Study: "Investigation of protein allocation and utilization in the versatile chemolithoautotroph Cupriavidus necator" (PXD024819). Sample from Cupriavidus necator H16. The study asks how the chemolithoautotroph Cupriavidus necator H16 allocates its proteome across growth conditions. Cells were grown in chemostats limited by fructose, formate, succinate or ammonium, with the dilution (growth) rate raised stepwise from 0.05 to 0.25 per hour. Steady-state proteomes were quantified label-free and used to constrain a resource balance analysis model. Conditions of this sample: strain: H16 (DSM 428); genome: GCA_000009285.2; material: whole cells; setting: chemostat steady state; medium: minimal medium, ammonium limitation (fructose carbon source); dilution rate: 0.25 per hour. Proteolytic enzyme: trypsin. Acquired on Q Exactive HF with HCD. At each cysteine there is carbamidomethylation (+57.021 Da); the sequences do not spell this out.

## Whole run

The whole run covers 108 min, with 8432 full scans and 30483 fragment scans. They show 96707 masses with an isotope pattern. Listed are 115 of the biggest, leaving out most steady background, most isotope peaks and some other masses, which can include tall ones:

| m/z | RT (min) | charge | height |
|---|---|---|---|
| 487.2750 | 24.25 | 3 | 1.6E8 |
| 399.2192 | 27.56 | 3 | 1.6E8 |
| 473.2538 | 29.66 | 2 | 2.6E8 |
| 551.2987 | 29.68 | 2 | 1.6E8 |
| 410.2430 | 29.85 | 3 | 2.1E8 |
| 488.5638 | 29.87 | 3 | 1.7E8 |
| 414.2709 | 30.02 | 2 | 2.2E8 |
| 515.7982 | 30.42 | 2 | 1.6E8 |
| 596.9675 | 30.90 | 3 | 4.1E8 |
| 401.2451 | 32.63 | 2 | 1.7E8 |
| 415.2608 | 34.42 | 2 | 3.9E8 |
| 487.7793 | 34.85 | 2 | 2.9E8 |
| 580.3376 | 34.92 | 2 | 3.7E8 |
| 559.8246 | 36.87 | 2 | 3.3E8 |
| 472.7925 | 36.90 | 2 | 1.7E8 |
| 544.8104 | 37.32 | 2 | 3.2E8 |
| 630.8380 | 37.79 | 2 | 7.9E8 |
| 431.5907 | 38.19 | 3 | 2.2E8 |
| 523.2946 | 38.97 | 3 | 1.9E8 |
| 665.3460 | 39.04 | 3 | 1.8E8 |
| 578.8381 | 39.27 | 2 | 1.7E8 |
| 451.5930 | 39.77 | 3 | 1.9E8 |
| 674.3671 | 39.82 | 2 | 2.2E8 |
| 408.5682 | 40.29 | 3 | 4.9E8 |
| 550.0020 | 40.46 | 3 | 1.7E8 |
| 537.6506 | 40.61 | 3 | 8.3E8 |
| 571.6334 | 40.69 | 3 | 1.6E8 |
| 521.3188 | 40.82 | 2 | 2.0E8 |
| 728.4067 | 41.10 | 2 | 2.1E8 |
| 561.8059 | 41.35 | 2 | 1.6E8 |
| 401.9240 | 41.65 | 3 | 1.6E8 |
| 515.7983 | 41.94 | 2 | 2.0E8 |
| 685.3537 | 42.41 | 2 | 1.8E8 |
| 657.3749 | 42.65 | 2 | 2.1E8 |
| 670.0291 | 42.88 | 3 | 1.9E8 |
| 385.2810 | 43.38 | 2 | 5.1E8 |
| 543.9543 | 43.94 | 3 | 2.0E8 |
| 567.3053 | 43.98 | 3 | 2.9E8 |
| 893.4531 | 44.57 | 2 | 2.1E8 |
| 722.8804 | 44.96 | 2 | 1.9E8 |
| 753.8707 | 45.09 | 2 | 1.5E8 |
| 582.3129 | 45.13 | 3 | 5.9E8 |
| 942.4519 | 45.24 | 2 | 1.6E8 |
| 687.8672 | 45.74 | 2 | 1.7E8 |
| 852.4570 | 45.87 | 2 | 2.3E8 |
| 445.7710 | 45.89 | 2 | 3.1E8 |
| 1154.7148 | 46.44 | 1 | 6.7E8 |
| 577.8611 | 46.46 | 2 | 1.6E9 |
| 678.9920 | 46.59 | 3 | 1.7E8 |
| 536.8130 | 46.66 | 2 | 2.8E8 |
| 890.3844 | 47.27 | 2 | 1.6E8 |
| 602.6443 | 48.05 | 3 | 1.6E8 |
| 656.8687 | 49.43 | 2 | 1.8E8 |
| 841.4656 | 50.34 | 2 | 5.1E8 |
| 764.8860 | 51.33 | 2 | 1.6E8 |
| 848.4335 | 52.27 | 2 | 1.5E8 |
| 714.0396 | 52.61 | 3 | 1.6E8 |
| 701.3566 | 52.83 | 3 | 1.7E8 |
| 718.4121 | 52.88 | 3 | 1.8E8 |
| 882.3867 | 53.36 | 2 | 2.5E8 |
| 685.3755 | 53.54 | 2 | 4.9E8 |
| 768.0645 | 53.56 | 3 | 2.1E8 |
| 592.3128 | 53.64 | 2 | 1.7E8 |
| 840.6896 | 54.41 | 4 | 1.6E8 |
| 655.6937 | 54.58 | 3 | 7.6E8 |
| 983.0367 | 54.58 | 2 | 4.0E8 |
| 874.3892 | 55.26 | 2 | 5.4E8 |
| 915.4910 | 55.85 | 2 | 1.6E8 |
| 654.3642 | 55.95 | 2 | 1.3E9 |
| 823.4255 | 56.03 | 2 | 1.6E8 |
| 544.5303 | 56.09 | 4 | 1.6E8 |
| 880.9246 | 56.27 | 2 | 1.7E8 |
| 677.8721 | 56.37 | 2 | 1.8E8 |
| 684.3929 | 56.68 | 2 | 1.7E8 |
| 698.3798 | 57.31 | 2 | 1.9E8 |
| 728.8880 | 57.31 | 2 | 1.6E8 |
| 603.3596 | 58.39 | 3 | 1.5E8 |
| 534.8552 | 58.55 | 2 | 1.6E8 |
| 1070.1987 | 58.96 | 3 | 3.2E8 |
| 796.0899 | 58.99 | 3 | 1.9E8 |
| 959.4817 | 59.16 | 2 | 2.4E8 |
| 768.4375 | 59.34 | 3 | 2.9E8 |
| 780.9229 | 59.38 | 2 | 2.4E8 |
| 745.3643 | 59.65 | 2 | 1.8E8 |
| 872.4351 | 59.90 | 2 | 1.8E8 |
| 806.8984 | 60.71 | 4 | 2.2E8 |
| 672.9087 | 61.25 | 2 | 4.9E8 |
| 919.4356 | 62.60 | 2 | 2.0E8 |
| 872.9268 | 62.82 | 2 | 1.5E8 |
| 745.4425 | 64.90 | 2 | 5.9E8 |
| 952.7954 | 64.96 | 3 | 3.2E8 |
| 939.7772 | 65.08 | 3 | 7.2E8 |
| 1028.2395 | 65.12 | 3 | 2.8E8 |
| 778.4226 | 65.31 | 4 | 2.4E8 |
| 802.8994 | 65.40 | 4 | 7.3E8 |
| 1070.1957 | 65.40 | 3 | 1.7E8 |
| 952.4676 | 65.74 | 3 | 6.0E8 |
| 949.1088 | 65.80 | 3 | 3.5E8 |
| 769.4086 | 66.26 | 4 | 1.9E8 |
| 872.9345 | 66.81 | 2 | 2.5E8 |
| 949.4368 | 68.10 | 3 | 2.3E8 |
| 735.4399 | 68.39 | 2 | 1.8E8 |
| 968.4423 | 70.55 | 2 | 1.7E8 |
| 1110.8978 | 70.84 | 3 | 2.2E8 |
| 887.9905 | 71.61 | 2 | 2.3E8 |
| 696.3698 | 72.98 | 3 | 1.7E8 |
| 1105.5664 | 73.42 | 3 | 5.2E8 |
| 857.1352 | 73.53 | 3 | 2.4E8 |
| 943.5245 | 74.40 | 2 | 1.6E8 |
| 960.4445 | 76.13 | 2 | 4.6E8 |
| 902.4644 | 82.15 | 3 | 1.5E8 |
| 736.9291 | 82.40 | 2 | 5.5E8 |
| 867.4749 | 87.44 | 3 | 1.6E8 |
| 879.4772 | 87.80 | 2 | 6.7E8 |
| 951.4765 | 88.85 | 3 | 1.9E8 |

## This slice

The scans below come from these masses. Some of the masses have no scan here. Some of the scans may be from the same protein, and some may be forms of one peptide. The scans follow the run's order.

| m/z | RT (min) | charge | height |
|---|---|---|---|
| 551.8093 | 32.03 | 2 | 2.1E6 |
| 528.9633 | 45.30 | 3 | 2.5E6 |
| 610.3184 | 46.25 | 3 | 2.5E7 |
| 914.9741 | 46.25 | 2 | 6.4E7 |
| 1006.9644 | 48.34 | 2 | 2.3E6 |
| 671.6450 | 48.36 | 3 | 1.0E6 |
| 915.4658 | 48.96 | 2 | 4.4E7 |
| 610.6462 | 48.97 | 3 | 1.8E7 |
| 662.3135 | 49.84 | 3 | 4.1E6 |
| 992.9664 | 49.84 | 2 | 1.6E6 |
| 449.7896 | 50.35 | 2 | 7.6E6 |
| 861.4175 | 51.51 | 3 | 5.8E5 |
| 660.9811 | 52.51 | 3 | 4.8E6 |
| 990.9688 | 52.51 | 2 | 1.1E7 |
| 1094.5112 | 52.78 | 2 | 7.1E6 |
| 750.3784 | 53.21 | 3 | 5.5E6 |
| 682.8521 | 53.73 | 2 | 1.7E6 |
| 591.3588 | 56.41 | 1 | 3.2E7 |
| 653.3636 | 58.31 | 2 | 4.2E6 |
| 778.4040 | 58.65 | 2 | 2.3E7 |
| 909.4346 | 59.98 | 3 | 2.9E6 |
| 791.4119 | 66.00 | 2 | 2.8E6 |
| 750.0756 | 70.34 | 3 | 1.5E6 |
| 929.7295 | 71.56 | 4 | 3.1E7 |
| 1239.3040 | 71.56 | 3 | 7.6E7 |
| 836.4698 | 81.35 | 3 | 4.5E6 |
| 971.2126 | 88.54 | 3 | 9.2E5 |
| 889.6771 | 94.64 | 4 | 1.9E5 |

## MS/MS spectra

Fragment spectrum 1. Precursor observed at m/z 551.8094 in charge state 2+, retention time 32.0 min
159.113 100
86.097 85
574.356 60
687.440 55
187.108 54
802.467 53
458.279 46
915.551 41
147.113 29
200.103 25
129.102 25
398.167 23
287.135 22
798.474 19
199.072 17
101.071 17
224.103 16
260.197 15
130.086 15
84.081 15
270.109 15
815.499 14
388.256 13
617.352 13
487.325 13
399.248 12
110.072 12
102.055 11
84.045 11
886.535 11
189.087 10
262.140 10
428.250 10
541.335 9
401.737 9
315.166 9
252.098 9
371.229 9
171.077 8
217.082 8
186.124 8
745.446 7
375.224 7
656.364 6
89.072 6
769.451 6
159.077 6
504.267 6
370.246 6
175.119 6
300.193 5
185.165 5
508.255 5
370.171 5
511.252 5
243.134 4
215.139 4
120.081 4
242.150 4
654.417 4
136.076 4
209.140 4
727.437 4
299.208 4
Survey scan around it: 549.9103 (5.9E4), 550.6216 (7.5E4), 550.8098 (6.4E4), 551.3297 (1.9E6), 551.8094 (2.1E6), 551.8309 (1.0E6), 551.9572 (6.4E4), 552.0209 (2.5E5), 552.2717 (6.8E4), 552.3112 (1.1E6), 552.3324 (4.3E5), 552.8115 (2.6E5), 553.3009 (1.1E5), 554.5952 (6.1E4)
Fragment assignments:
84.045  E-H2O immonium
84.081  K-NH3 immonium
86.097  L/I immonium
101.071  Q immonium
102.055  a1
129.102  y1-H2O
130.086  y1-NH3
147.113  y1
159.077  int. SA
189.087  a2
199.072  b2-H2O
200.103  int. AQ
217.082  b2
242.150  int. QL
260.197  y2
270.109  b3-H2O
287.135  int. SAQ
315.166  int. SVQ
370.246  y3-H2O
371.229  y3-NH3
388.256  y3
398.167  b4-H2O
399.248  y7-H2O²⁺
428.250  int. QLSV
487.325  y4
511.252  b5-H2O
574.356  y5
687.440  y6
798.474  y7-NH3
815.499  y7
886.535  y8
Peptide call: ESAQLSVQLK [99%]
Further peaks fit a co-eluting peptide: SVIGKLELDK (2+, m/z 551.33): b2 187.108, y2 262.140, b3 300.193, y3 375.224, y4 504.267, y5 617.352, b7 727.437, y6 745.446, y7 802.467, y8 915.551

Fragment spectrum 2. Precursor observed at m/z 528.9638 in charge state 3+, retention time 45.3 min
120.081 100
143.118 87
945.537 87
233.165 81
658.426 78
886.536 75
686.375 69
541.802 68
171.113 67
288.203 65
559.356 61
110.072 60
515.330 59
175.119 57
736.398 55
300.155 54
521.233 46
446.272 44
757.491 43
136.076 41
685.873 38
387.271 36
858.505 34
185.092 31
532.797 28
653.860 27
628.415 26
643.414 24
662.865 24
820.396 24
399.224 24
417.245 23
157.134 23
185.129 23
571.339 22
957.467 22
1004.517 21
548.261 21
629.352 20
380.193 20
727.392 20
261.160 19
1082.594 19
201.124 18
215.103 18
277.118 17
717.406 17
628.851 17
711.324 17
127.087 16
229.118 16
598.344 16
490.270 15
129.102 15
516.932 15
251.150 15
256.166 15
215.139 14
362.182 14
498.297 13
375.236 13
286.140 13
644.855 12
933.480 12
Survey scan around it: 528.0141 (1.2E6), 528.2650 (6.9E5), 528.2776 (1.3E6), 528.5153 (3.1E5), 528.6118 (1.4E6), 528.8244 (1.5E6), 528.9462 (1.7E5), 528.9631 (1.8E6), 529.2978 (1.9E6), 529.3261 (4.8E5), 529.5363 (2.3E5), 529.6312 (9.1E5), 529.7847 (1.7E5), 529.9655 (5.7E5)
Fragment assignments:
110.072  H immonium
120.081  F immonium
175.119  y1
233.165  a2
251.150  int. LH
261.160  b2
277.118  int. FE
288.203  y2
362.182  int. ELH-H2O
380.193  int. ELH
387.271  y3
515.330  y4
532.797  y9-H2O²⁺
541.802  y9²⁺
598.344  y10²⁺
628.415  y5
653.860  y11-H2O²⁺
662.865  y11²⁺
727.392  y12-H2O²⁺
736.398  y12²⁺
858.505  y7
945.537  y8
957.467  b8
1082.594  y9
Peptide call: LFELHSTEIQVLR [99%]
Further peaks fit a co-eluting peptide: AVEVVLALSR (2+, m/z 528.82): b2 171.113, b3 300.155, y3 375.236, b4 399.224, y4 446.272, y5 559.356, y6 658.426, y7 757.491, y8 886.536

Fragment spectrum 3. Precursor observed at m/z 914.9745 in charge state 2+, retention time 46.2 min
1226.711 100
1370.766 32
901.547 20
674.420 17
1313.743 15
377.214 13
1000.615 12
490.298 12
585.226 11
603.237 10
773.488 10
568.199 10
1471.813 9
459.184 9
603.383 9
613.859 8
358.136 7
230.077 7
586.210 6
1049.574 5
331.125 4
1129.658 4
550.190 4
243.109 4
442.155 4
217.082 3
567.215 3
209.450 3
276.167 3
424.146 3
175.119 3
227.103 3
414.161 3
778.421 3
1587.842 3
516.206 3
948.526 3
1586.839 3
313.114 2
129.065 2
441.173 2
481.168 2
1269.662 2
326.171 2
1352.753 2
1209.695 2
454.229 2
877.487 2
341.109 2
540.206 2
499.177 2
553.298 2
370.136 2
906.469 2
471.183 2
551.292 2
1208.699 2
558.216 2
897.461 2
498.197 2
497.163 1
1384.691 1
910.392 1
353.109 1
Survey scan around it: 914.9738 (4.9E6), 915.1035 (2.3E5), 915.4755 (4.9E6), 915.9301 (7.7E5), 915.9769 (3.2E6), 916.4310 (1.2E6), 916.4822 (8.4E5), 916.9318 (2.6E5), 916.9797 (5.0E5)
Fragment assignments:
129.065  b2
175.119  y1
227.103  int. PE
230.077  int. ND
243.109  b3
276.167  y2
313.114  int. NDT-H2O
326.171  int. PEV
331.125  int. NDT
341.109  b4-NH3
358.136  b4
377.214  y3
441.173  b5-H2O
442.155  b5-NH3
454.229  int. PEVQ
459.184  b5
490.298  y4
498.197  b6-H2O
499.177  b6-NH3
516.206  b6
553.298  int. PEVQV
585.226  b7-H2O
586.210  b7-NH3
603.237  b7
603.383  y5
613.859  y11²⁺
674.420  y6
773.488  y7
901.547  y8
906.469  precursor-NH3²⁺
910.392  b10-H2O
1000.615  y9
1129.658  y10
1208.699  y11-H2O
1209.695  y11-NH3
1226.711  y11
1313.743  y12
1352.753  y13-H2O
1370.766  y13
1471.813  y14
1586.839  y15
1587.842  y15 isotope
Peptide call: GANDTGSPEVQVALLTTR [99%]
Further peaks fit a co-eluting peptide: TDETDGYTAVQVTFGAR (2+, m/z 915.93): b2 217.082, y5 551.292, y7 778.421, y8 877.487, y9 948.526, y10 1049.574, y12 1269.662, y13 1384.691

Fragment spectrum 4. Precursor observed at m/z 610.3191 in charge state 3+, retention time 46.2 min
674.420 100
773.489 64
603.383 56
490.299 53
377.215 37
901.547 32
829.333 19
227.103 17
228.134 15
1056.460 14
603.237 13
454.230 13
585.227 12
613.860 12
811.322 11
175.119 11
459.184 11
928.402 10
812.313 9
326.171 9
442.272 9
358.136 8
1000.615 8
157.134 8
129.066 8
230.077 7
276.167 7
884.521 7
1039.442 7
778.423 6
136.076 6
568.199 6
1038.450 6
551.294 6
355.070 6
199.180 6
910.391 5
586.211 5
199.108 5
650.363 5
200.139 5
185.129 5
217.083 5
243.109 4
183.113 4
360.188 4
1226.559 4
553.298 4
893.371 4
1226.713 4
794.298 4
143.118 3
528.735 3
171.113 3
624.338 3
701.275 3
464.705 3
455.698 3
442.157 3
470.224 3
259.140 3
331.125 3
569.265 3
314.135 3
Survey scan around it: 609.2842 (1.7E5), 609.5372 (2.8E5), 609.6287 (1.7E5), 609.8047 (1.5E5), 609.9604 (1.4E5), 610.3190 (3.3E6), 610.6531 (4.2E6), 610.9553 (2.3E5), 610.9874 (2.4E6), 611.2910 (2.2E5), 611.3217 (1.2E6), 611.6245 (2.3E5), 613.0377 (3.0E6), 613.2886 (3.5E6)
Same neutral mass as scan 3, in a different charge state and at about the same time. Recurring here: scan 3's y4, y5, y6, y7, y8, y9, y11 and y11²⁺.
Fragment assignments:
129.066  b2
143.118  int. VA-CO
157.134  int. AL-CO
171.113  int. VA
175.119  y1
185.129  int. AL
199.108  int. PE-CO
200.139  int. VQ-CO
217.083  int. DT
227.103  int. PE
228.134  int. VQ
230.077  int. ND
243.109  b3
259.140  y2-NH3
276.167  y2
314.135  int. SPE
326.171  int. PEV
331.125  int. NDT
358.136  b4
360.188  y3-NH3
377.215  y3
442.157  b5-NH3
442.272  y8-H2O²⁺
454.230  int. PEVQ
459.184  b5
490.299  y4
553.298  int. PEVQV
585.227  b7-H2O
586.211  b7-NH3
603.237  b7
603.383  y5
613.860  y11²⁺
624.338  int. PEVQVA
674.420  y6
773.489  y7
811.322  b9-H2O
812.313  b9-NH3
829.333  b9
884.521  y8-NH3
901.547  y8
910.391  b10-H2O
928.402  b10
1000.615  y9
1038.450  b11-H2O
1039.442  b11-NH3
1056.460  b11
1226.559  b13
1226.713  y11
Peptide call: GANDTGSPEVQVALLTTR [99%]

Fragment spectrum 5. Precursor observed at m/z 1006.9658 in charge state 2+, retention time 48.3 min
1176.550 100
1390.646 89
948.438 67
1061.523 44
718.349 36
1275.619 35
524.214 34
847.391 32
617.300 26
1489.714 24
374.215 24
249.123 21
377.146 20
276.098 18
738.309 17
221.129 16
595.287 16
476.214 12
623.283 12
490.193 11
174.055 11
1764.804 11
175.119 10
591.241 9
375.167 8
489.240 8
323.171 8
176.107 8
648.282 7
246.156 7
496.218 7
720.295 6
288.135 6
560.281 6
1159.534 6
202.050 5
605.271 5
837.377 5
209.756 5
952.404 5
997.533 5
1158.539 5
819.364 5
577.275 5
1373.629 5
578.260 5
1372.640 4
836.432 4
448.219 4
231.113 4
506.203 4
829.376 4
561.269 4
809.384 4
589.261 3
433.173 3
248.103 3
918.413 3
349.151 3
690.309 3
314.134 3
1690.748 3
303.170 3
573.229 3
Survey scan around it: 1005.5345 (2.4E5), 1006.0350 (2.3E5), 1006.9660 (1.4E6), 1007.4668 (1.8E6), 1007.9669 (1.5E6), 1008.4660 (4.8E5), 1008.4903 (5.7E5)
Fragment assignments:
175.119  y1
221.129  a2
231.113  b2-H2O
246.156  y2
248.103  int. GW[Dioxidation]-CO
249.123  b2
276.098  int. GW[Dioxidation]
288.135  b3-H2O
374.215  y3
375.167  int. GW[Dioxidation]V
377.146  int. TGW[Dioxidation]
433.173  int. W[Dioxidation]VD
476.214  int. TGW[Dioxidation]V
489.240  y4
490.193  int. GW[Dioxidation]VD
496.218  a4
506.203  b4-H2O
524.214  b4
560.281  y5
595.287  a5
605.271  b5-H2O
617.300  y6
623.283  b5
718.349  y7
720.295  b6-H2O
738.309  b6
809.384  a7
819.364  b7-H2O
829.376  y8-H2O
837.377  b7
847.391  y8
948.438  y9
952.404  b8
1061.523  y10
1158.539  y11-H2O
1159.534  y11-H2O isotope
1176.550  y11
1275.619  y12
1372.640  y13-H2O
1373.629  y13-NH3
1390.646  y13
1489.714  y14
1690.748  y15-NH3
1764.804  y16
Peptide call: FTGW[Dioxidation]VDVDLTETGADQAR [90%]

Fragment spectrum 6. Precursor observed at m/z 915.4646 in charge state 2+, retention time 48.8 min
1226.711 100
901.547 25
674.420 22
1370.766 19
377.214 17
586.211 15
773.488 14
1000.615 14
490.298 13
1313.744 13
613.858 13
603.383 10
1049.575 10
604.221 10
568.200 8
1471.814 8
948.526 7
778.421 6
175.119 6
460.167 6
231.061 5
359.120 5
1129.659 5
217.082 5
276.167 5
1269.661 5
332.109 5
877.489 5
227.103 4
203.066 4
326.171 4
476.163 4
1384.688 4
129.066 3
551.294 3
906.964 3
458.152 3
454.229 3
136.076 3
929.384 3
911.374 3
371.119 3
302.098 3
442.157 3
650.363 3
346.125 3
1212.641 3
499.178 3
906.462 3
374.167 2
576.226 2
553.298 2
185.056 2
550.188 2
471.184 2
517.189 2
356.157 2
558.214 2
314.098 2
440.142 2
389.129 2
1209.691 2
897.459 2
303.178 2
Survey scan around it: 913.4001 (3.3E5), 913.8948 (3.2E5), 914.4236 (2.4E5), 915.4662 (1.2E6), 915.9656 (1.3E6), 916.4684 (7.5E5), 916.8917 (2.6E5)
Compared with scan 4, this peptide measures about 0.98 Da heavier. Shared peaks include that scan's y4, y5, y6, y7, y8, y9, y11 and y11²⁺. Moved by the same mass: scan 4's b4 to 359.120, b5 to 460.167, b7 to 604.221, b10 to 929.384.
Fragment assignments:
129.066  b2
175.119  y1
203.066  int. N[Deamidated]D-CO
217.082  int. DT
227.103  int. PE
231.061  int. N[Deamidated]D
276.167  y2
302.098  int. AN[Deamidated]D
314.098  int. N[Deamidated]DT-H2O
326.171  int. PEV
332.109  int. N[Deamidated]DT
359.120  b4
377.214  y3
389.129  int. N[Deamidated]DTG
442.157  b5-H2O
454.229  int. PEVQ
460.167  b5
490.298  y4
499.178  b6-H2O
517.189  b6
553.298  int. PEVQV
576.226  a7
586.211  b7-H2O
603.383  y5
604.221  b7
613.858  y11²⁺
674.420  y6
773.488  y7
901.547  y8
906.462  precursor-H2O²⁺
906.964  precursor-H2O²⁺ isotope
911.374  b10-H2O
929.384  b10
1000.615  y9
1129.659  y10
1209.691  y11-NH3
1226.711  y11
1313.744  y12
1370.766  y13
1471.814  y14
Peptide call: GAN[Deamidated]DTGSPEVQVALLTTR [95%]

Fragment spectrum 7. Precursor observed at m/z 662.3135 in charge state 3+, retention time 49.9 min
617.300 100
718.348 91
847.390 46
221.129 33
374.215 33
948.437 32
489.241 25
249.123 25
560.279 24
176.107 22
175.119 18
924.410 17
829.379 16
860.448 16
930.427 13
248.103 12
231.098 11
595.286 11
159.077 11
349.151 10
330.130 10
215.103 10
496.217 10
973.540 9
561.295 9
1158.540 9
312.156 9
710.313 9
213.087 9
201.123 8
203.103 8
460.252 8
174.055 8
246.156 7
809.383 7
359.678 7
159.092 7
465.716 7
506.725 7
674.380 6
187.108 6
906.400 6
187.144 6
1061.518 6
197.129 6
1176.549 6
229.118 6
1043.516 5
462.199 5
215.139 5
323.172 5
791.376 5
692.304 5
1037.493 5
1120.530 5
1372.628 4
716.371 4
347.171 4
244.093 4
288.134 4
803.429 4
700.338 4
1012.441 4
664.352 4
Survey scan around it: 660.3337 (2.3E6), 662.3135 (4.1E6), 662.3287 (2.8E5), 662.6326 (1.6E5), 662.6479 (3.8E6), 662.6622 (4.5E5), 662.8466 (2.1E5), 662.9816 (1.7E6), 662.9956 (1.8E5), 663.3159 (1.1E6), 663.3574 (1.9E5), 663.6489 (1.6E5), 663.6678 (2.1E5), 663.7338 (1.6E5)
Compared with scan 5, this peptide measures about 28.00 Da lighter. Recurring here: that scan's y4, y5, y6, y7, y8, y9, y10 and y11. Shifted by that mass: scan 5's b4 to 496.217, b5 to 595.286, b6 to 710.313, b7 to 809.383, b8 to 924.410.
Fragment assignments:
159.077  int. TG
159.092  W immonium
175.119  y1
187.108  int. VD-CO
187.144  int. LT-CO
197.129  int. LT-H2O
201.123  int. DL-CO
203.103  int. TE-CO
213.087  int. TE-H2O
215.103  int. VD
215.139  int. LT
221.129  a2
229.118  int. DL
231.098  int. TE
244.093  int. DQ
246.156  y2
248.103  int. GW[Trp->Kynurenin]
249.123  b2
288.134  b3-H2O
330.130  int. DVD
347.171  int. GW[Trp->Kynurenin]V
349.151  int. TGW[Trp->Kynurenin]
359.678  y7²⁺
374.215  y3
462.199  int. GW[Trp->Kynurenin]VD
465.716  y9-H2O²⁺
489.241  y4
496.217  b4
560.279  y5
595.286  b5
617.300  y6
692.304  b6-H2O
700.338  y7-H2O
710.313  b6
718.348  y7
791.376  b7-H2O
809.383  b7
829.379  y8-H2O
847.390  y8
906.400  b8-H2O
924.410  b8
930.427  y9-H2O
948.437  y9
1037.493  b9
1043.516  y10-H2O
1061.518  y10
1120.530  b10-H2O
1158.540  y11-H2O
1176.549  y11
1372.628  y13-H2O
Peptide call: FTGW[Trp->Kynurenin]VDVDLTETGADQAR [90%]

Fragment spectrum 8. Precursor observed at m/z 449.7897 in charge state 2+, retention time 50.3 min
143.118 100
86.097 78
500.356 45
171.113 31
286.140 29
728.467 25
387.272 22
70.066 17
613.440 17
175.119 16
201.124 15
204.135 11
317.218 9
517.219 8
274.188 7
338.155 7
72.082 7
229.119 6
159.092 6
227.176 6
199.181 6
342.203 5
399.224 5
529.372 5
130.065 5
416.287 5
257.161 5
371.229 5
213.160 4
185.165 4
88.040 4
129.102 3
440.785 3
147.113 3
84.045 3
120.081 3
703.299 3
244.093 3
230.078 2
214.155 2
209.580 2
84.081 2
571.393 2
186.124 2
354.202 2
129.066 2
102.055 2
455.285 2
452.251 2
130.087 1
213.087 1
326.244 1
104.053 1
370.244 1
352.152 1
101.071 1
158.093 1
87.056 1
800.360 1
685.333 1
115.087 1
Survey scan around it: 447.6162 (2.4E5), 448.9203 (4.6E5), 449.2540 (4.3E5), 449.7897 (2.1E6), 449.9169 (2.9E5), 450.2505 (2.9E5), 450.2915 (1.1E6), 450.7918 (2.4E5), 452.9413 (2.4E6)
Fragment assignments:
72.082  V immonium
86.097  L/I immonium
88.040  D immonium
143.118  a2
158.093  y1-NH3
171.113  b2
175.119  y1
185.165  int. LV-CO
199.181  int. LI-CO
201.124  int. LD-CO
213.160  int. LV
227.176  int. LI
229.119  int. LD
286.140  b3
326.244  int. LVL
342.203  int. LDL
371.229  a4
399.224  b4
440.785  precursor-H2O²⁺
500.356  y4
613.440  y5
728.467  y6
Peptide call: GLDLVLIR [15%] or GLLDVLIR [15%] or LGLEVLVR [5%]

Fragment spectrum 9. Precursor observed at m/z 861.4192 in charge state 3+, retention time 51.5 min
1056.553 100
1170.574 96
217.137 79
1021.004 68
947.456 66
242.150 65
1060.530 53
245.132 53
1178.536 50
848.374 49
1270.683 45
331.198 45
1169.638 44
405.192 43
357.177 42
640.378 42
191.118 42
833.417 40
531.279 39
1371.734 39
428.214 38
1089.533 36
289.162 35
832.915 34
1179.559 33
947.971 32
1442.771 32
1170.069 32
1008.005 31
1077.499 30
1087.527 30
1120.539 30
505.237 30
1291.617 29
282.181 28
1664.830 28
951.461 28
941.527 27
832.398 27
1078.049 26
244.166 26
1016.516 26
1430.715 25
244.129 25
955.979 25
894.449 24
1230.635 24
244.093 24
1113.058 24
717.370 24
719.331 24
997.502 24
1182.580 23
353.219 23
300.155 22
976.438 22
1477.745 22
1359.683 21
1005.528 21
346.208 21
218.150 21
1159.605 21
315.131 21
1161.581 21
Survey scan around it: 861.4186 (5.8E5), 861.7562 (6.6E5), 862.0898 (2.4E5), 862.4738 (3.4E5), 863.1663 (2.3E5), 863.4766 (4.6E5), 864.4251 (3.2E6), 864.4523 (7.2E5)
Fragment assignments:
191.118  a2
346.208  y3
405.192  b3
717.370  y6
832.398  y7
951.461  y18²⁺
1008.005  y19²⁺
1016.516  y9
1089.533  y20²⁺
1182.580  y21²⁺
1477.745  y14
Peptide call: AFWYIDTHAGAGLYALDHAYAQK [90%]

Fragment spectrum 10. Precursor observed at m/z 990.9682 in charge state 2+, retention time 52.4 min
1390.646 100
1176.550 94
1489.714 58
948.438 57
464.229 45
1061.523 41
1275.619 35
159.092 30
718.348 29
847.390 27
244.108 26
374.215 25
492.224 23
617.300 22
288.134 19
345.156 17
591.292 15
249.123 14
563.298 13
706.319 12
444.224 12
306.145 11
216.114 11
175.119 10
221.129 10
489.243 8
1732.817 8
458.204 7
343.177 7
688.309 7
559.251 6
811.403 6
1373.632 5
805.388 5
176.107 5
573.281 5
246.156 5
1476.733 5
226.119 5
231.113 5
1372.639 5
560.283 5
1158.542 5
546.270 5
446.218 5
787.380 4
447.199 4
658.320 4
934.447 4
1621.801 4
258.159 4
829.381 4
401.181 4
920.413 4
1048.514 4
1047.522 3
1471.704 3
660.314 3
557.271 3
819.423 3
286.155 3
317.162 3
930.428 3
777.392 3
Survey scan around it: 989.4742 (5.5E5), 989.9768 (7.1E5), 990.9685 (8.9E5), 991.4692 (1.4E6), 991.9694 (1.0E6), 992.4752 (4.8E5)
Compared with scan 7, this peptide measures about 4.00 Da lighter. Shared peaks include that scan's y4, y5, y6, y7, y8, y9, y10 and y11. Shifted by that mass: scan 7's b4 to 492.224, b5 to 591.292, b6 to 706.319, b7 to 805.388, b8 to 920.413.
Fragment assignments:
159.092  W immonium
175.119  y1
216.114  int. GW-CO
221.129  a2
231.113  b2-H2O
244.108  int. GW
246.156  y2
249.123  b2
258.159  int. WV-CO
286.155  int. WV
288.134  b3-H2O
306.145  b3
343.177  int. GWV
345.156  int. TGW
374.215  y3
401.181  int. WVD
444.224  int. TGWV
458.204  int. GWVD
464.229  a4
489.243  y4
492.224  b4
560.283  y5
563.298  a5
573.281  b5-H2O
591.292  b5
617.300  y6
688.309  b6-H2O
706.319  b6
718.348  y7
777.392  a7
787.380  b7-H2O
805.388  b7
829.381  y8-H2O
847.390  y8
920.413  b8
930.428  y9-H2O
948.438  y9
1061.523  y10
1158.542  y11-H2O
1176.550  y11
1275.619  y12
1372.639  y13-H2O
1373.632  y13-H2O isotope
1390.646  y13
1471.704  y14-H2O
1489.714  y14
1732.817  y16
Peptide call: FTGWVDVDLTETGADQAR [99%]

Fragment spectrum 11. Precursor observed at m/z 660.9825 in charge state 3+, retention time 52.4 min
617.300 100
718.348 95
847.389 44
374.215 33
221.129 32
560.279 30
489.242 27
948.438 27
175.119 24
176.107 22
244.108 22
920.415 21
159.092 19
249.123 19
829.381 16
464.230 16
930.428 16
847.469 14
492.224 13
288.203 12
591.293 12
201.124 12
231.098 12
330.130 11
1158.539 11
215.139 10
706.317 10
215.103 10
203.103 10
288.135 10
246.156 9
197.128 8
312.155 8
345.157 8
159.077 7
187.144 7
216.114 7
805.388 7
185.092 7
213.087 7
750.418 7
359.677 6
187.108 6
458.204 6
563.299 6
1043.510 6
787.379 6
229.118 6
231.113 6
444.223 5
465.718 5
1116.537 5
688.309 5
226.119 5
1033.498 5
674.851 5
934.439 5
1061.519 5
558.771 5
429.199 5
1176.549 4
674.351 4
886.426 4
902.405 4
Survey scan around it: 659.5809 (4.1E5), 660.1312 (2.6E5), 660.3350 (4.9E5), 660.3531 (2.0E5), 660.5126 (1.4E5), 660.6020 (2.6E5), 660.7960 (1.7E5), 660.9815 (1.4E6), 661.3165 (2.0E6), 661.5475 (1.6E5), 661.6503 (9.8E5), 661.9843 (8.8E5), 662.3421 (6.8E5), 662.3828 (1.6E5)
The same neutral mass as scan 10, in a different charge state and at about the same time. Shared peaks include scan 10's y4, y5, y6, y7, y8, y9, y10 and y11.
Fragment assignments:
159.077  int. TG
159.092  W immonium
175.119  y1
187.108  int. VD-CO
187.144  int. LT-CO
197.128  int. LT-H2O
201.124  int. DL-CO
203.103  int. TE-CO
213.087  int. TE-H2O
215.103  int. VD
215.139  int. LT
216.114  int. GW-CO
221.129  a2
229.118  int. DL
231.098  int. TE
231.113  b2-H2O
244.108  int. GW
246.156  y2
249.123  b2
288.135  b3-H2O
330.130  int. DVD
345.157  int. TGW
359.677  y7²⁺
374.215  y3
429.199  int. VDVD
444.223  int. TGWV
458.204  int. GWVD
464.230  a4
465.718  y9-H2O²⁺
489.242  y4
492.224  b4
560.279  y5
563.299  a5
591.293  b5
617.300  y6
688.309  b6-H2O
706.317  b6
718.348  y7
787.379  b7-H2O
805.388  b7
829.381  y8-H2O
847.389  y8
902.405  b8-H2O
920.415  b8
930.428  y9-H2O
948.438  y9
1033.498  b9
1043.510  y10-H2O
1061.519  y10
1116.537  b10-H2O
1158.539  y11-H2O
1176.549  y11
Peptide call: FTGWVDVDLTETGADQAR [99%]

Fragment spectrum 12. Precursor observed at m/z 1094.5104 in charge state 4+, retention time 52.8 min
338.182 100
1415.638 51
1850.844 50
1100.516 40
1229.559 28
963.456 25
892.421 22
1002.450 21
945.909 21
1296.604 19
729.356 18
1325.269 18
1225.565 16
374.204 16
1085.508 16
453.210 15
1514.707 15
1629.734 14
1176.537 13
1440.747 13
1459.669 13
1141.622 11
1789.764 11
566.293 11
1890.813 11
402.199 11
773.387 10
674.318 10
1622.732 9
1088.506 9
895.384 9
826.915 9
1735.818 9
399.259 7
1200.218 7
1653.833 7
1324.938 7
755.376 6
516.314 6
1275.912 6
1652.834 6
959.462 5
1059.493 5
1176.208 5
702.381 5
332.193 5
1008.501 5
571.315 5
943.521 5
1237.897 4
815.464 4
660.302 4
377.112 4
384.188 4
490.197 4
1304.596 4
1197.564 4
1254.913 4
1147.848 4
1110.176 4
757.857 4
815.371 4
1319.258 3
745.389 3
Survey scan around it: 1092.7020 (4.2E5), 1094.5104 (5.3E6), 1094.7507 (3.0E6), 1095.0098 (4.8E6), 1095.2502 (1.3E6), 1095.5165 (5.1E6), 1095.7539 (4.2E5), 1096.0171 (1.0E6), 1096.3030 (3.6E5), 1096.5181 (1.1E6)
Fragment assignments: no ion series assigned
Peptide call: no peptide assigned

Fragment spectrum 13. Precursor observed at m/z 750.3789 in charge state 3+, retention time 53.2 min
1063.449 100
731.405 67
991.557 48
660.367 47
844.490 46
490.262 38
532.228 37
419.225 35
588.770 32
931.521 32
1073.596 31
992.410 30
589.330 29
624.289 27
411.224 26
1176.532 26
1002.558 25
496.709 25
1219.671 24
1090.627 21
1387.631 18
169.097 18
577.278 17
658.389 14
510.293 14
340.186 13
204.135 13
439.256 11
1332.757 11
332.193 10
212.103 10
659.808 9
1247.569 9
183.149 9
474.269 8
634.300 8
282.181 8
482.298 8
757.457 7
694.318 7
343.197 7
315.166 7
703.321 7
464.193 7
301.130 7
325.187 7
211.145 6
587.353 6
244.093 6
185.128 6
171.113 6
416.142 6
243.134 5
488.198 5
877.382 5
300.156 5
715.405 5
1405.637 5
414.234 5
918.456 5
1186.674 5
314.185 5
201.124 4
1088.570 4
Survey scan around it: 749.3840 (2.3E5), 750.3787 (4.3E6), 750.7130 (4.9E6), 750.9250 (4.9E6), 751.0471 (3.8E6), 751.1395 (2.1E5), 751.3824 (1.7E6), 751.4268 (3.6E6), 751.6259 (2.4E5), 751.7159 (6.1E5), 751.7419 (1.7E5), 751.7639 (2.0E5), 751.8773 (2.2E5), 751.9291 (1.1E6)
Fragment assignments:
171.113  int. LG
185.128  int. AI
201.124  int. SL
204.135  y2
244.093  int. DQ
300.156  int. DAI
301.130  b2
314.185  y3-H2O
315.166  y3-NH3
332.193  y3
343.197  int. IAAS
414.234  y9-NH3²⁺
416.142  int. GDQD
419.225  y4
464.193  b3
488.198  b8-NH3²⁺
490.262  y5
496.709  b8²⁺
532.228  b9²⁺
577.278  b4
588.770  b10²⁺
589.330  y6
624.289  b11²⁺
634.300  b5
659.808  b12²⁺
660.367  y7
694.318  b13-H2O²⁺
703.321  b13²⁺
731.405  y8
844.490  y9
877.382  b7
931.521  y10
992.410  b8
1002.558  y11
1063.449  b9
1073.596  y12
1176.532  b10
1186.674  y13
1247.569  b11
1387.631  b13-H2O
1405.637  b13
Peptide call: HYYLGDQDAIAASLAAVASQGK [99%]

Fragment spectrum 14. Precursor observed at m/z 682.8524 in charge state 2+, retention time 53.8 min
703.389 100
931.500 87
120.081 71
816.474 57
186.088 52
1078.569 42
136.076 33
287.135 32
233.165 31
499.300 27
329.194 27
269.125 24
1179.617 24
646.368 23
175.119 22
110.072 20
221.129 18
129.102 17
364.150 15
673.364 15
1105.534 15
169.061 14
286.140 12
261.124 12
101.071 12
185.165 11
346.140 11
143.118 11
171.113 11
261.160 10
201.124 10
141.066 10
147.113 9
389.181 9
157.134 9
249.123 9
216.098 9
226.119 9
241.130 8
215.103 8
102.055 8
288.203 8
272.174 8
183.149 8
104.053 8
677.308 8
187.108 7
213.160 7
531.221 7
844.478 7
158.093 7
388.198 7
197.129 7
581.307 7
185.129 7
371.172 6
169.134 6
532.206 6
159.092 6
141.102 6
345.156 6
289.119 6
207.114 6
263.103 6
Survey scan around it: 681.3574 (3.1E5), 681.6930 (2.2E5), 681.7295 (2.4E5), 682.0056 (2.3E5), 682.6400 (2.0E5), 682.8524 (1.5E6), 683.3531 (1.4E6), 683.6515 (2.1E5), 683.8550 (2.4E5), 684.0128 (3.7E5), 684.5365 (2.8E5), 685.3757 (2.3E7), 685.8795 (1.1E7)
Fragment assignments:
120.081  F immonium
143.118  int. LG-CO
158.093  a2
169.061  b2-NH3
171.113  int. LG
175.119  y1
186.088  b2
216.098  int. NT
221.129  int. TF-CO
249.123  int. TF
263.103  int. FD
269.125  b3-H2O
272.174  y2
286.140  int. DLG
287.135  b3
329.194  y3
346.140  int. TFD-H2O
364.150  int. TFD
499.300  y5
531.221  b5-H2O
532.206  b5-NH3
581.307  y11-H2O²⁺
646.368  y6
703.389  y7
816.474  y8
931.500  y9
1078.569  y10
1179.617  y11
Peptide call: ANTFDLGFGLGPR [99%]

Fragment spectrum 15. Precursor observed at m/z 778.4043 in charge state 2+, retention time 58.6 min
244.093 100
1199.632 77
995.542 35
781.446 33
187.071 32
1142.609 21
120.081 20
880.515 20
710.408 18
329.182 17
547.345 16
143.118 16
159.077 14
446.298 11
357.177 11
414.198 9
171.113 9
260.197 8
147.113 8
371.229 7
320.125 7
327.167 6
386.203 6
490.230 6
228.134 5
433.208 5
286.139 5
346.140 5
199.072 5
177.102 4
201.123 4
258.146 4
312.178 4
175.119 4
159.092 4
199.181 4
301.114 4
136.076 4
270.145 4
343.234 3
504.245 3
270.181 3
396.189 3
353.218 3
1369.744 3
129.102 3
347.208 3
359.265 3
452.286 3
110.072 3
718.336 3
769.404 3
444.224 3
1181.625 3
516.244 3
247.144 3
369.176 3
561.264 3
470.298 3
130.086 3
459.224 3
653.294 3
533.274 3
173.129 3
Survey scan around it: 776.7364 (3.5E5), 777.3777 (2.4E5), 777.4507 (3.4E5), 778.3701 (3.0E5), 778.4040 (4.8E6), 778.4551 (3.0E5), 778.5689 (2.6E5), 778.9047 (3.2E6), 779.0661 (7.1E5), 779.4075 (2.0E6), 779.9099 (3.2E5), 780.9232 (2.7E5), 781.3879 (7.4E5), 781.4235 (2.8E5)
Fragment assignments:
120.081  F immonium
129.102  y1-H2O
130.086  y1-NH3
136.076  Y immonium
143.118  int. GL-CO
147.113  y1
159.077  a2
171.113  int. GL
187.071  b2
228.134  int. GLG
244.093  b3
260.197  y2
286.139  int. DVA
320.125  int. GFD
329.182  a4
357.177  b4
359.265  y3
386.203  a5
396.189  b5-H2O
414.198  b5
433.208  int. LGFD
446.298  y4
533.274  a6
547.345  y5
561.264  b6
710.408  y6
769.404  precursor-H2O²⁺
781.446  y7
880.515  y8
995.542  y9
1142.609  y10
1181.625  y11-H2O
1199.632  y11
1369.744  y13
Peptide call: DAGLGFDVAYTSVLK [99%]

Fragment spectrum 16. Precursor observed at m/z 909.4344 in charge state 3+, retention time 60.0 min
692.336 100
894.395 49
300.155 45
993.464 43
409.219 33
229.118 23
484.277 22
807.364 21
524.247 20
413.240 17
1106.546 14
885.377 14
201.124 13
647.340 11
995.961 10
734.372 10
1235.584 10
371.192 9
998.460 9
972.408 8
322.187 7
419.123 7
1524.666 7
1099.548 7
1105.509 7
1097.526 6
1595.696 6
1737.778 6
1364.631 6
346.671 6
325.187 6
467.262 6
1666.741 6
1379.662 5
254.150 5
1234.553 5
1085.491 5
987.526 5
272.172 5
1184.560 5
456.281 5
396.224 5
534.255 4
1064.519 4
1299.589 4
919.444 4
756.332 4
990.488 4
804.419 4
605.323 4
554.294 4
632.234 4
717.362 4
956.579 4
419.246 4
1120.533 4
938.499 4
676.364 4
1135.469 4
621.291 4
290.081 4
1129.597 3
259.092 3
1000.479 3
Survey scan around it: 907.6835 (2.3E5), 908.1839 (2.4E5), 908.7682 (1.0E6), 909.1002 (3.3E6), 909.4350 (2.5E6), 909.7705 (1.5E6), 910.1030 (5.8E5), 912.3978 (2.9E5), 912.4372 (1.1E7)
Fragment assignments:
419.246  y3
524.247  b9-NH3²⁺
605.323  y4
676.364  y5
804.419  y6
919.444  y7
990.488  y8
1064.519  b9
1105.509  y9
1234.553  y10
1379.662  b12
Peptide call: IVWNDHVAELSDLEDADQAWLMR [85%]

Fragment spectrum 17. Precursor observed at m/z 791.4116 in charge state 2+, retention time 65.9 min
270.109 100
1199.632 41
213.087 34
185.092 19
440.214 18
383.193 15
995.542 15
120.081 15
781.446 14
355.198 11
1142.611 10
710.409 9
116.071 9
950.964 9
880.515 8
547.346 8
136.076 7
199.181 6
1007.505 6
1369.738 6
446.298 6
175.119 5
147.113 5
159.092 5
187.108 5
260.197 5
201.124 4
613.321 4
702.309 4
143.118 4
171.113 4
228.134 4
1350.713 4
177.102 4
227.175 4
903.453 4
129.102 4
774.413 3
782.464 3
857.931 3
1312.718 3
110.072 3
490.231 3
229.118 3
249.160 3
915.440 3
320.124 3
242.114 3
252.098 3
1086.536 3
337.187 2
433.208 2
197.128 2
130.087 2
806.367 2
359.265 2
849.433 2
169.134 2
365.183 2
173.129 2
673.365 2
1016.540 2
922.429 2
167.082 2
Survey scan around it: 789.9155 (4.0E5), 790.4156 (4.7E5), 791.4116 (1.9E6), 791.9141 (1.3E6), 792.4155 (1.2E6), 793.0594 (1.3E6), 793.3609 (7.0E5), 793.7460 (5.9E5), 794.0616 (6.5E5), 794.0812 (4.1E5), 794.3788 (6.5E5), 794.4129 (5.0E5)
Compared with scan 15, this peptide measures about 26.01 Da heavier. Shared peaks include scan 15's y5, y6, y7, y8, y9, y10, y11 and y13. Moved by the same mass: that scan's b2 to 213.087, b3 to 270.109, b4 to 383.193, b5 to 440.214.
Fragment assignments:
120.081  F immonium
129.102  y1-H2O
130.087  y1-NH3
136.076  Y immonium
143.118  int. GL-CO
147.113  y1
171.113  int. GL
185.092  a2
187.108  int. SV
213.087  b2
228.134  int. GLG
242.114  a3
252.098  b3-H2O
260.197  y2
270.109  b3
320.124  int. GFD
355.198  a4
359.265  y3
365.183  b4-H2O
383.193  b4
433.208  int. LGFD
440.214  b5
446.298  y4
547.346  y5
702.309  b7
710.409  y6
781.446  y7
880.515  y8
995.542  y9
1142.611  y10
1199.632  y11
1312.718  y12
1369.738  y13
Peptide call: [Delta:H(2)C(2)]-DAGLGFDVAYTSVLK [85%]

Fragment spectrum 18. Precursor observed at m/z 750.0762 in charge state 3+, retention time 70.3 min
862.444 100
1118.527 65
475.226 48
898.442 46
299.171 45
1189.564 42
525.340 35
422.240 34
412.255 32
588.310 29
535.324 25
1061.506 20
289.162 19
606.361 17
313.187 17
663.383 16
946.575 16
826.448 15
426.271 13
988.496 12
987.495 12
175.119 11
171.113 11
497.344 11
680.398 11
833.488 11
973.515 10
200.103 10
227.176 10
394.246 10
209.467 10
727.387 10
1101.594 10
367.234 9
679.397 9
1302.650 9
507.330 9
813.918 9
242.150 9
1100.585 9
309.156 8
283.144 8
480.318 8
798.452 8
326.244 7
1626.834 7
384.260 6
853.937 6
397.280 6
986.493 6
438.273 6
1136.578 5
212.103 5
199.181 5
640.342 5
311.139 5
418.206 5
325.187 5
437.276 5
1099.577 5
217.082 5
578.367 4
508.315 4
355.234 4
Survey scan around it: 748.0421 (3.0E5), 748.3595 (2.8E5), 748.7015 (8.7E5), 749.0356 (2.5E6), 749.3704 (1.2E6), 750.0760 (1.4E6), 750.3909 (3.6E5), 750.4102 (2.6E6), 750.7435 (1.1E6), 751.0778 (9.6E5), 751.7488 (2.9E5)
Fragment assignments:
171.113  b2
175.119  y1
199.181  int. LL-CO
200.103  int. AQ
212.103  int. PGG
227.176  int. LL
242.150  int. QL
283.144  int. YF-CO
289.162  y2
299.171  b3
309.156  int. PPGG
311.139  int. YF
313.187  int. AQL
325.187  int. PGGL
355.234  int. QLL
384.260  a4
394.246  b4-H2O
412.255  b4
418.206  y3
422.240  int. PPGGL
426.271  int. AQLL
438.273  int. PGGLL
475.226  y4
497.344  a5
507.330  b5-H2O
508.315  b5-NH3
525.340  b5
535.324  int. PPGGLL
588.310  y5
813.918  y15²⁺
833.488  b9
853.937  y16-NH3²⁺
862.444  y16²⁺
898.442  y7
946.575  b10
1061.506  y8
1118.527  y9
1189.564  y10
1302.650  y11
1626.834  y15
Peptide call: VAQLLPPGGLLAGYFYLGENR [99%]

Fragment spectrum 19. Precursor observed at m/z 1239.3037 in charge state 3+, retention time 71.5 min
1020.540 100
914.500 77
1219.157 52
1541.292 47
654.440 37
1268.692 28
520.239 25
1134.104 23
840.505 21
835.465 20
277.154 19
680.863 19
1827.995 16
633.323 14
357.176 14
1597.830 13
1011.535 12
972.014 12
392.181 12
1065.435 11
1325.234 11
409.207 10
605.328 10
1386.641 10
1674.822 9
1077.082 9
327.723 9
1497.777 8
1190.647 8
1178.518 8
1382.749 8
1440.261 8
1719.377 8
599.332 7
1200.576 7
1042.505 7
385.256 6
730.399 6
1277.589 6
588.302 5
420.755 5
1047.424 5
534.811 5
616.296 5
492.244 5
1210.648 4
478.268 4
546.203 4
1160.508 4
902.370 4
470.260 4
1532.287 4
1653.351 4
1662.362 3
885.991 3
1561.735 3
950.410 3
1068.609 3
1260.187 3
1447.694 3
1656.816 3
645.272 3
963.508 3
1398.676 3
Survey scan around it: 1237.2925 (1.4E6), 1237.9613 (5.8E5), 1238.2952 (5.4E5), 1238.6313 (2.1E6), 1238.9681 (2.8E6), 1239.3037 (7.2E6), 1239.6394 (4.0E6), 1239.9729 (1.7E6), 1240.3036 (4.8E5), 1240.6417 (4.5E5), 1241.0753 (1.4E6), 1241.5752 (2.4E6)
Fragment assignments:
277.154  b2
327.723  y5²⁺
357.176  int. LDQ
385.256  y3
392.181  b3
420.755  y7²⁺
470.260  int. LDQI
478.268  y8²⁺
492.244  a4
520.239  b4
534.811  y9²⁺
599.332  y10²⁺
605.328  a5
616.296  b5-NH3
633.323  b5
654.440  y5
680.863  y11²⁺
730.399  y12²⁺
835.465  y14²⁺
840.505  y7
885.991  y15²⁺
914.500  y16²⁺
950.410  b8
963.508  y17-NH3²⁺
972.014  y17²⁺
1011.535  y18-H2O²⁺
1020.540  y18²⁺
1047.424  b9-H2O
1065.435  b9
1068.609  y9
1077.082  y19²⁺
1134.104  y20²⁺
1160.508  b10-H2O
1178.518  b10
1190.647  y21²⁺
1210.648  y22-NH3²⁺
1219.157  y22²⁺
1260.187  y23-NH3²⁺
1268.692  y23²⁺
1277.589  b11
1325.234  y24²⁺
1382.749  y25²⁺
1440.261  y26²⁺
1447.694  b13
1497.777  y27²⁺
1532.287  y28-H2O²⁺
1541.292  y28²⁺
1561.735  b14
1597.830  y29²⁺
1653.351  y30-NH3²⁺
1656.816  b15-H2O
1674.822  b15
1719.377  y31²⁺
1827.995  y16
Peptide call: YLDQISDDDIVGLNIPN[Deamidated]GTPLVYELDADLRPLR with an M+2 precursor [90%]

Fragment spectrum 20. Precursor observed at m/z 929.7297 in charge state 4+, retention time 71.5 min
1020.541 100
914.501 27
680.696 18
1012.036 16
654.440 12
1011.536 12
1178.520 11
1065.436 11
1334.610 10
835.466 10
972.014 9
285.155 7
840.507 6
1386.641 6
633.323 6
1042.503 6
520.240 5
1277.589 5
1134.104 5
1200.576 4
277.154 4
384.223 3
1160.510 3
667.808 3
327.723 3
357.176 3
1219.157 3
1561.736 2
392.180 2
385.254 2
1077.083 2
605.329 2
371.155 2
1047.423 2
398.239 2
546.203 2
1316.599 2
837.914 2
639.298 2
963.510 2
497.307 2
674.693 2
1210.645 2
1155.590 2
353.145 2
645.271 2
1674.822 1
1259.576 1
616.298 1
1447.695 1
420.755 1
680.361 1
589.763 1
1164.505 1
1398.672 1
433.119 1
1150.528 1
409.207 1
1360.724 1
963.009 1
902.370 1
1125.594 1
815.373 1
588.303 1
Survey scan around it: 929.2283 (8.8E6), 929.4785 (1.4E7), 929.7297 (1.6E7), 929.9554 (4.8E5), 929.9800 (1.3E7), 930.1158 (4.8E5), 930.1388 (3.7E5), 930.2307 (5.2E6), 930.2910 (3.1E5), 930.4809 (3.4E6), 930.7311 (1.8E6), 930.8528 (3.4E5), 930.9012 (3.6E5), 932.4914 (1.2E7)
Fragment assignments:
277.154  b2
285.155  int. GLN
327.723  y5²⁺
357.176  int. LDQ
371.155  int. PN[Deamidated]GT
384.223  int. VGLN
385.254  y3
392.180  b3
398.239  int. GLNI
420.755  y7²⁺
433.119  int. SDDD
520.240  b4
605.329  a5
616.298  b5-NH3
633.323  b5
654.440  y5
680.696  y18³⁺
835.466  y14²⁺
840.507  y7
914.501  y16²⁺
963.009  y17-H2O²⁺
963.510  y17-NH3²⁺
972.014  y17²⁺
1011.536  y18-H2O²⁺
1012.036  y18-NH3²⁺
1020.541  y18²⁺
1047.423  b9-H2O
1065.436  b9
1077.083  y19²⁺
1125.594  y20-NH3²⁺
1134.104  y20²⁺
1150.528  a10
1160.510  b10-H2O
1178.520  b10
1210.645  y22-NH3²⁺
1219.157  y22²⁺
1259.576  b11-H2O
1277.589  b11
1316.599  b12-H2O
1334.610  b12
1360.724  y11
1447.695  b13
1561.736  b14
1674.822  b15
Peptide call: YLDQISDDDIVGLNIPN[Deamidated]GTPLVYELDADLRPLR with an M+2 precursor [90%]

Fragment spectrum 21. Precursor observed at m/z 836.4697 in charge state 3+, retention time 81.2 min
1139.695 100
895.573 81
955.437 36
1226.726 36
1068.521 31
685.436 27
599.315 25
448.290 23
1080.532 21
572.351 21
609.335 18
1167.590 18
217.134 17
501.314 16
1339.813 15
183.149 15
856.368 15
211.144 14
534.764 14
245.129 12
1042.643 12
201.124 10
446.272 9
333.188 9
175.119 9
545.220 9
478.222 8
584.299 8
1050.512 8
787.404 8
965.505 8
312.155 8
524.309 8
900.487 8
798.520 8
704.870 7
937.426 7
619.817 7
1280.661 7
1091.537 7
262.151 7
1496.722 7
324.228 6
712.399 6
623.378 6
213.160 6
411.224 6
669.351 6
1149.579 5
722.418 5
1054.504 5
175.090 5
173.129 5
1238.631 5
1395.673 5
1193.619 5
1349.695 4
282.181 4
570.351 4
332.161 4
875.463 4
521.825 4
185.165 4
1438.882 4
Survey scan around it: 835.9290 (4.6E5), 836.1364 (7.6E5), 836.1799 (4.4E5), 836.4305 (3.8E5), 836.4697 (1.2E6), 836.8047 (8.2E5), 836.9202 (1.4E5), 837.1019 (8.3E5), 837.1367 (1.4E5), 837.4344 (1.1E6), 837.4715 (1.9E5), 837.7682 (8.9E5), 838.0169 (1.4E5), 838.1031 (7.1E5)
Fragment assignments:
175.119  y1
1050.512  b10-H2O
1068.521  b10
1149.579  b11-H2O
1167.590  b11
1226.726  y10
1280.661  b12
1339.813  y11
1438.882  y12
Peptide call: NLAGVGVM[Oxidation]FYVLLALRAELRQ[Deamidated]R with an M+1 precursor [45%]

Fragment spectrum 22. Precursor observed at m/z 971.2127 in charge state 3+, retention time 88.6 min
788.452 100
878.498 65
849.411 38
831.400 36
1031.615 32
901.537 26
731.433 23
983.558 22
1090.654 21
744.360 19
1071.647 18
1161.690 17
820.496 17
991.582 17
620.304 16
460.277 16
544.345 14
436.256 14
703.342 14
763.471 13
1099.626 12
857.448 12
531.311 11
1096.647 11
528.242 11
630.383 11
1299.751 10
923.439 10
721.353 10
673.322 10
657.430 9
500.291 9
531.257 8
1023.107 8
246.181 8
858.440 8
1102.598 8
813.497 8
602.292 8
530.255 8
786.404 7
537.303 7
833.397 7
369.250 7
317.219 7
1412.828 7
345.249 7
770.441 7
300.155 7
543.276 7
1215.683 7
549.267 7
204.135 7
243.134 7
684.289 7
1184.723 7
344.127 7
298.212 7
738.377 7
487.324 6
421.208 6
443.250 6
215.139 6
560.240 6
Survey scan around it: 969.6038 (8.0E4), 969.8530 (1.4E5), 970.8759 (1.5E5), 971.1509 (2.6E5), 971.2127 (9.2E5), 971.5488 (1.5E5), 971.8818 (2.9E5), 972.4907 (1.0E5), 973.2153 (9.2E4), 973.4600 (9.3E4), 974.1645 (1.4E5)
Fragment assignments:
215.139  int. TL
246.181  y2
345.249  y3
421.208  b4
436.256  int. QPPL
443.250  y4-NH3
460.277  y4
531.257  b5-H2O
531.311  y5
537.303  int. PPLQT
549.267  b5
602.292  b6-H2O
620.304  b6
630.383  y6
703.342  b7-H2O
721.353  b7
731.433  y7
763.471  y15²⁺
770.441  y8-H2O
788.452  y8
831.400  b8-H2O
849.411  b8
901.537  y9
1023.107  y20-NH3²⁺
1031.615  y20²⁺
1071.647  y11
1184.723  y12
1299.751  y13
1412.828  y14
Peptide call: GVYTQATQPPLQTLLDLVALGTVADVVK with an M+1 precursor [99%]

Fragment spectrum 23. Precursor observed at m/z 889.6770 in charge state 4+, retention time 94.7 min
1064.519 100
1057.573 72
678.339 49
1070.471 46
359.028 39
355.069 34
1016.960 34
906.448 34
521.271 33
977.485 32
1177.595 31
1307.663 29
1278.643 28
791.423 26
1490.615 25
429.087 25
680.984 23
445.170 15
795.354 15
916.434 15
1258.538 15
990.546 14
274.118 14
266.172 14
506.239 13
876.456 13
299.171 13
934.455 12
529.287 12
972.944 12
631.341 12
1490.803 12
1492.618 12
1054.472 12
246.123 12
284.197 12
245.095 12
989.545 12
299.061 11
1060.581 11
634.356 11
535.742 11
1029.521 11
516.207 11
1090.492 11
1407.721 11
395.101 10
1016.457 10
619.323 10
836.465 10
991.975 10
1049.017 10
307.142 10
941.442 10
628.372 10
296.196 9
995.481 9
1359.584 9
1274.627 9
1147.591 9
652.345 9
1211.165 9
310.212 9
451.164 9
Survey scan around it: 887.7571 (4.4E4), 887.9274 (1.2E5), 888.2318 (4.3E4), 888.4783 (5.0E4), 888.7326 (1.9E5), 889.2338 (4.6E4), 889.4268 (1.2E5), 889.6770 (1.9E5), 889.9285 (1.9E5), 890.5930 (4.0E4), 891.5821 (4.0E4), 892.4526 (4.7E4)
Fragment assignments: no ion series assigned
Peptide call: unassigned

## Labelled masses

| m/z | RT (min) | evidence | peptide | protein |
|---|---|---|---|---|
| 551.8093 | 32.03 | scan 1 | ESAQLSVQLK | rlmJ |
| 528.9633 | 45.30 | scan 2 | LFELHSTEIQVLR | rlmJ |
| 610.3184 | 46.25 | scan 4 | GANDTGSPEVQVALLTTR | rpsO |
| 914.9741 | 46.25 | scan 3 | GANDTGSPEVQVALLTTR | rpsO |
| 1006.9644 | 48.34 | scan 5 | FTGW[Dioxidation]VDVDLTETGADQAR | gpmA |
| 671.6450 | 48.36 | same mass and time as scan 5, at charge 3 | FTGW[Dioxidation]VDVDLTETGADQAR | gpmA |
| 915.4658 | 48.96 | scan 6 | GAN[Deamidated]DTGSPEVQVALLTTR | rpsO |
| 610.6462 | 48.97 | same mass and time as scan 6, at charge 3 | GAN[Deamidated]DTGSPEVQVALLTTR | rpsO |
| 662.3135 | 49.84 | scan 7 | FTGW[Trp->Kynurenin]VDVDLTETGADQAR | gpmA |
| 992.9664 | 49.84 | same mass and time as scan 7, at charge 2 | FTGW[Trp->Kynurenin]VDVDLTETGADQAR | gpmA |
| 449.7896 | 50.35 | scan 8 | GLDLVLIR (only a guess) | - |
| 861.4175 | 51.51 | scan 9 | AFWYIDTHAGAGLYALDHAYAQK | rlmJ |
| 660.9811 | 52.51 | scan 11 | FTGWVDVDLTETGADQAR | gpmA |
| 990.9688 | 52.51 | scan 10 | FTGWVDVDLTETGADQAR | gpmA |
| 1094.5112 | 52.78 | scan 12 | not assigned | - |
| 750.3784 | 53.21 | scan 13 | HYYLGDQDAIAASLAAVASQGK | gpmA |
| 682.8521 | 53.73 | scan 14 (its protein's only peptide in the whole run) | ANTFDLGFGLGPR | Single-stranded-DNA-specific exonuclease RecJ (Q0KCF9) (rests on one peptide) |
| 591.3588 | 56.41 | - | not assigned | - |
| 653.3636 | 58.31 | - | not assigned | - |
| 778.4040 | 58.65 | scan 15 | DAGLGFDVAYTSVLK | gpmA |
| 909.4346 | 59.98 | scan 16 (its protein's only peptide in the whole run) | IVWNDHVAELSDLEDADQAWLMR | Diadenosine tetraphosphate (Ap4A) hydrolase or other HIT family hydrolase (Q0KEH9) (rests on one peptide) |
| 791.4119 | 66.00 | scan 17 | [Delta:H(2)C(2)]-DAGLGFDVAYTSVLK | gpmA |
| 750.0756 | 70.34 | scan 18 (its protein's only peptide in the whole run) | VAQLLPPGGLLAGYFYLGENR | Methyltransferase domain-containing protein (Q0KEH2) (rests on one peptide) |
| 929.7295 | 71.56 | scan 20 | YLDQISDDDIVGLNIPN[Deamidated]GTPLVYELDADLRPLR with an M+2 precursor | gpmA |
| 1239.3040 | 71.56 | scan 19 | YLDQISDDDIVGLNIPN[Deamidated]GTPLVYELDADLRPLR with an M+2 precursor | gpmA |
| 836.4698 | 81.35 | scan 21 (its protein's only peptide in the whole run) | NLAGVGVM[Oxidation]FYVLLALRAELRQ[Deamidated]R with an M+1 precursor (only a guess) | Single-stranded-DNA-specific exonuclease RecJ (Q0KCF9), if the peptide is right (rests on one peptide) |
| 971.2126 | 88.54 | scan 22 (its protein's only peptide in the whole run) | GVYTQATQPPLQTLLDLVALGTVADVVK with an M+1 precursor | Single-stranded-DNA-specific exonuclease RecJ (Q0KCF9) (rests on one peptide) |
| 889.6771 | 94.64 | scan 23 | not assigned | - |

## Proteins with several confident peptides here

- Scans 1, 2 and 9: 3 peptides of Ribosomal RNA large subunit methyltransferase J (rlmJ, Q0KBK7). These scans cover residues 35-57, 120-132 and 208-217 of its 285 residues.
- Scans 5, 7, 10, 11, 13, 15, 17, 19 and 20: 4 peptides of 2,3-bisphosphoglycerate-dependent phosphoglycerate mutase (gpmA, Q0KET8). These scans cover residues 20-37, 45-59 and 192-246 of its 248 residues.
- Scans 14 and 22: 2 peptides of Single-stranded-DNA-specific exonuclease RecJ (cJ, Q0KCF9). These scans cover residues 209-236 and 275-287 of its 565 residues. Scan 21 may belong here too.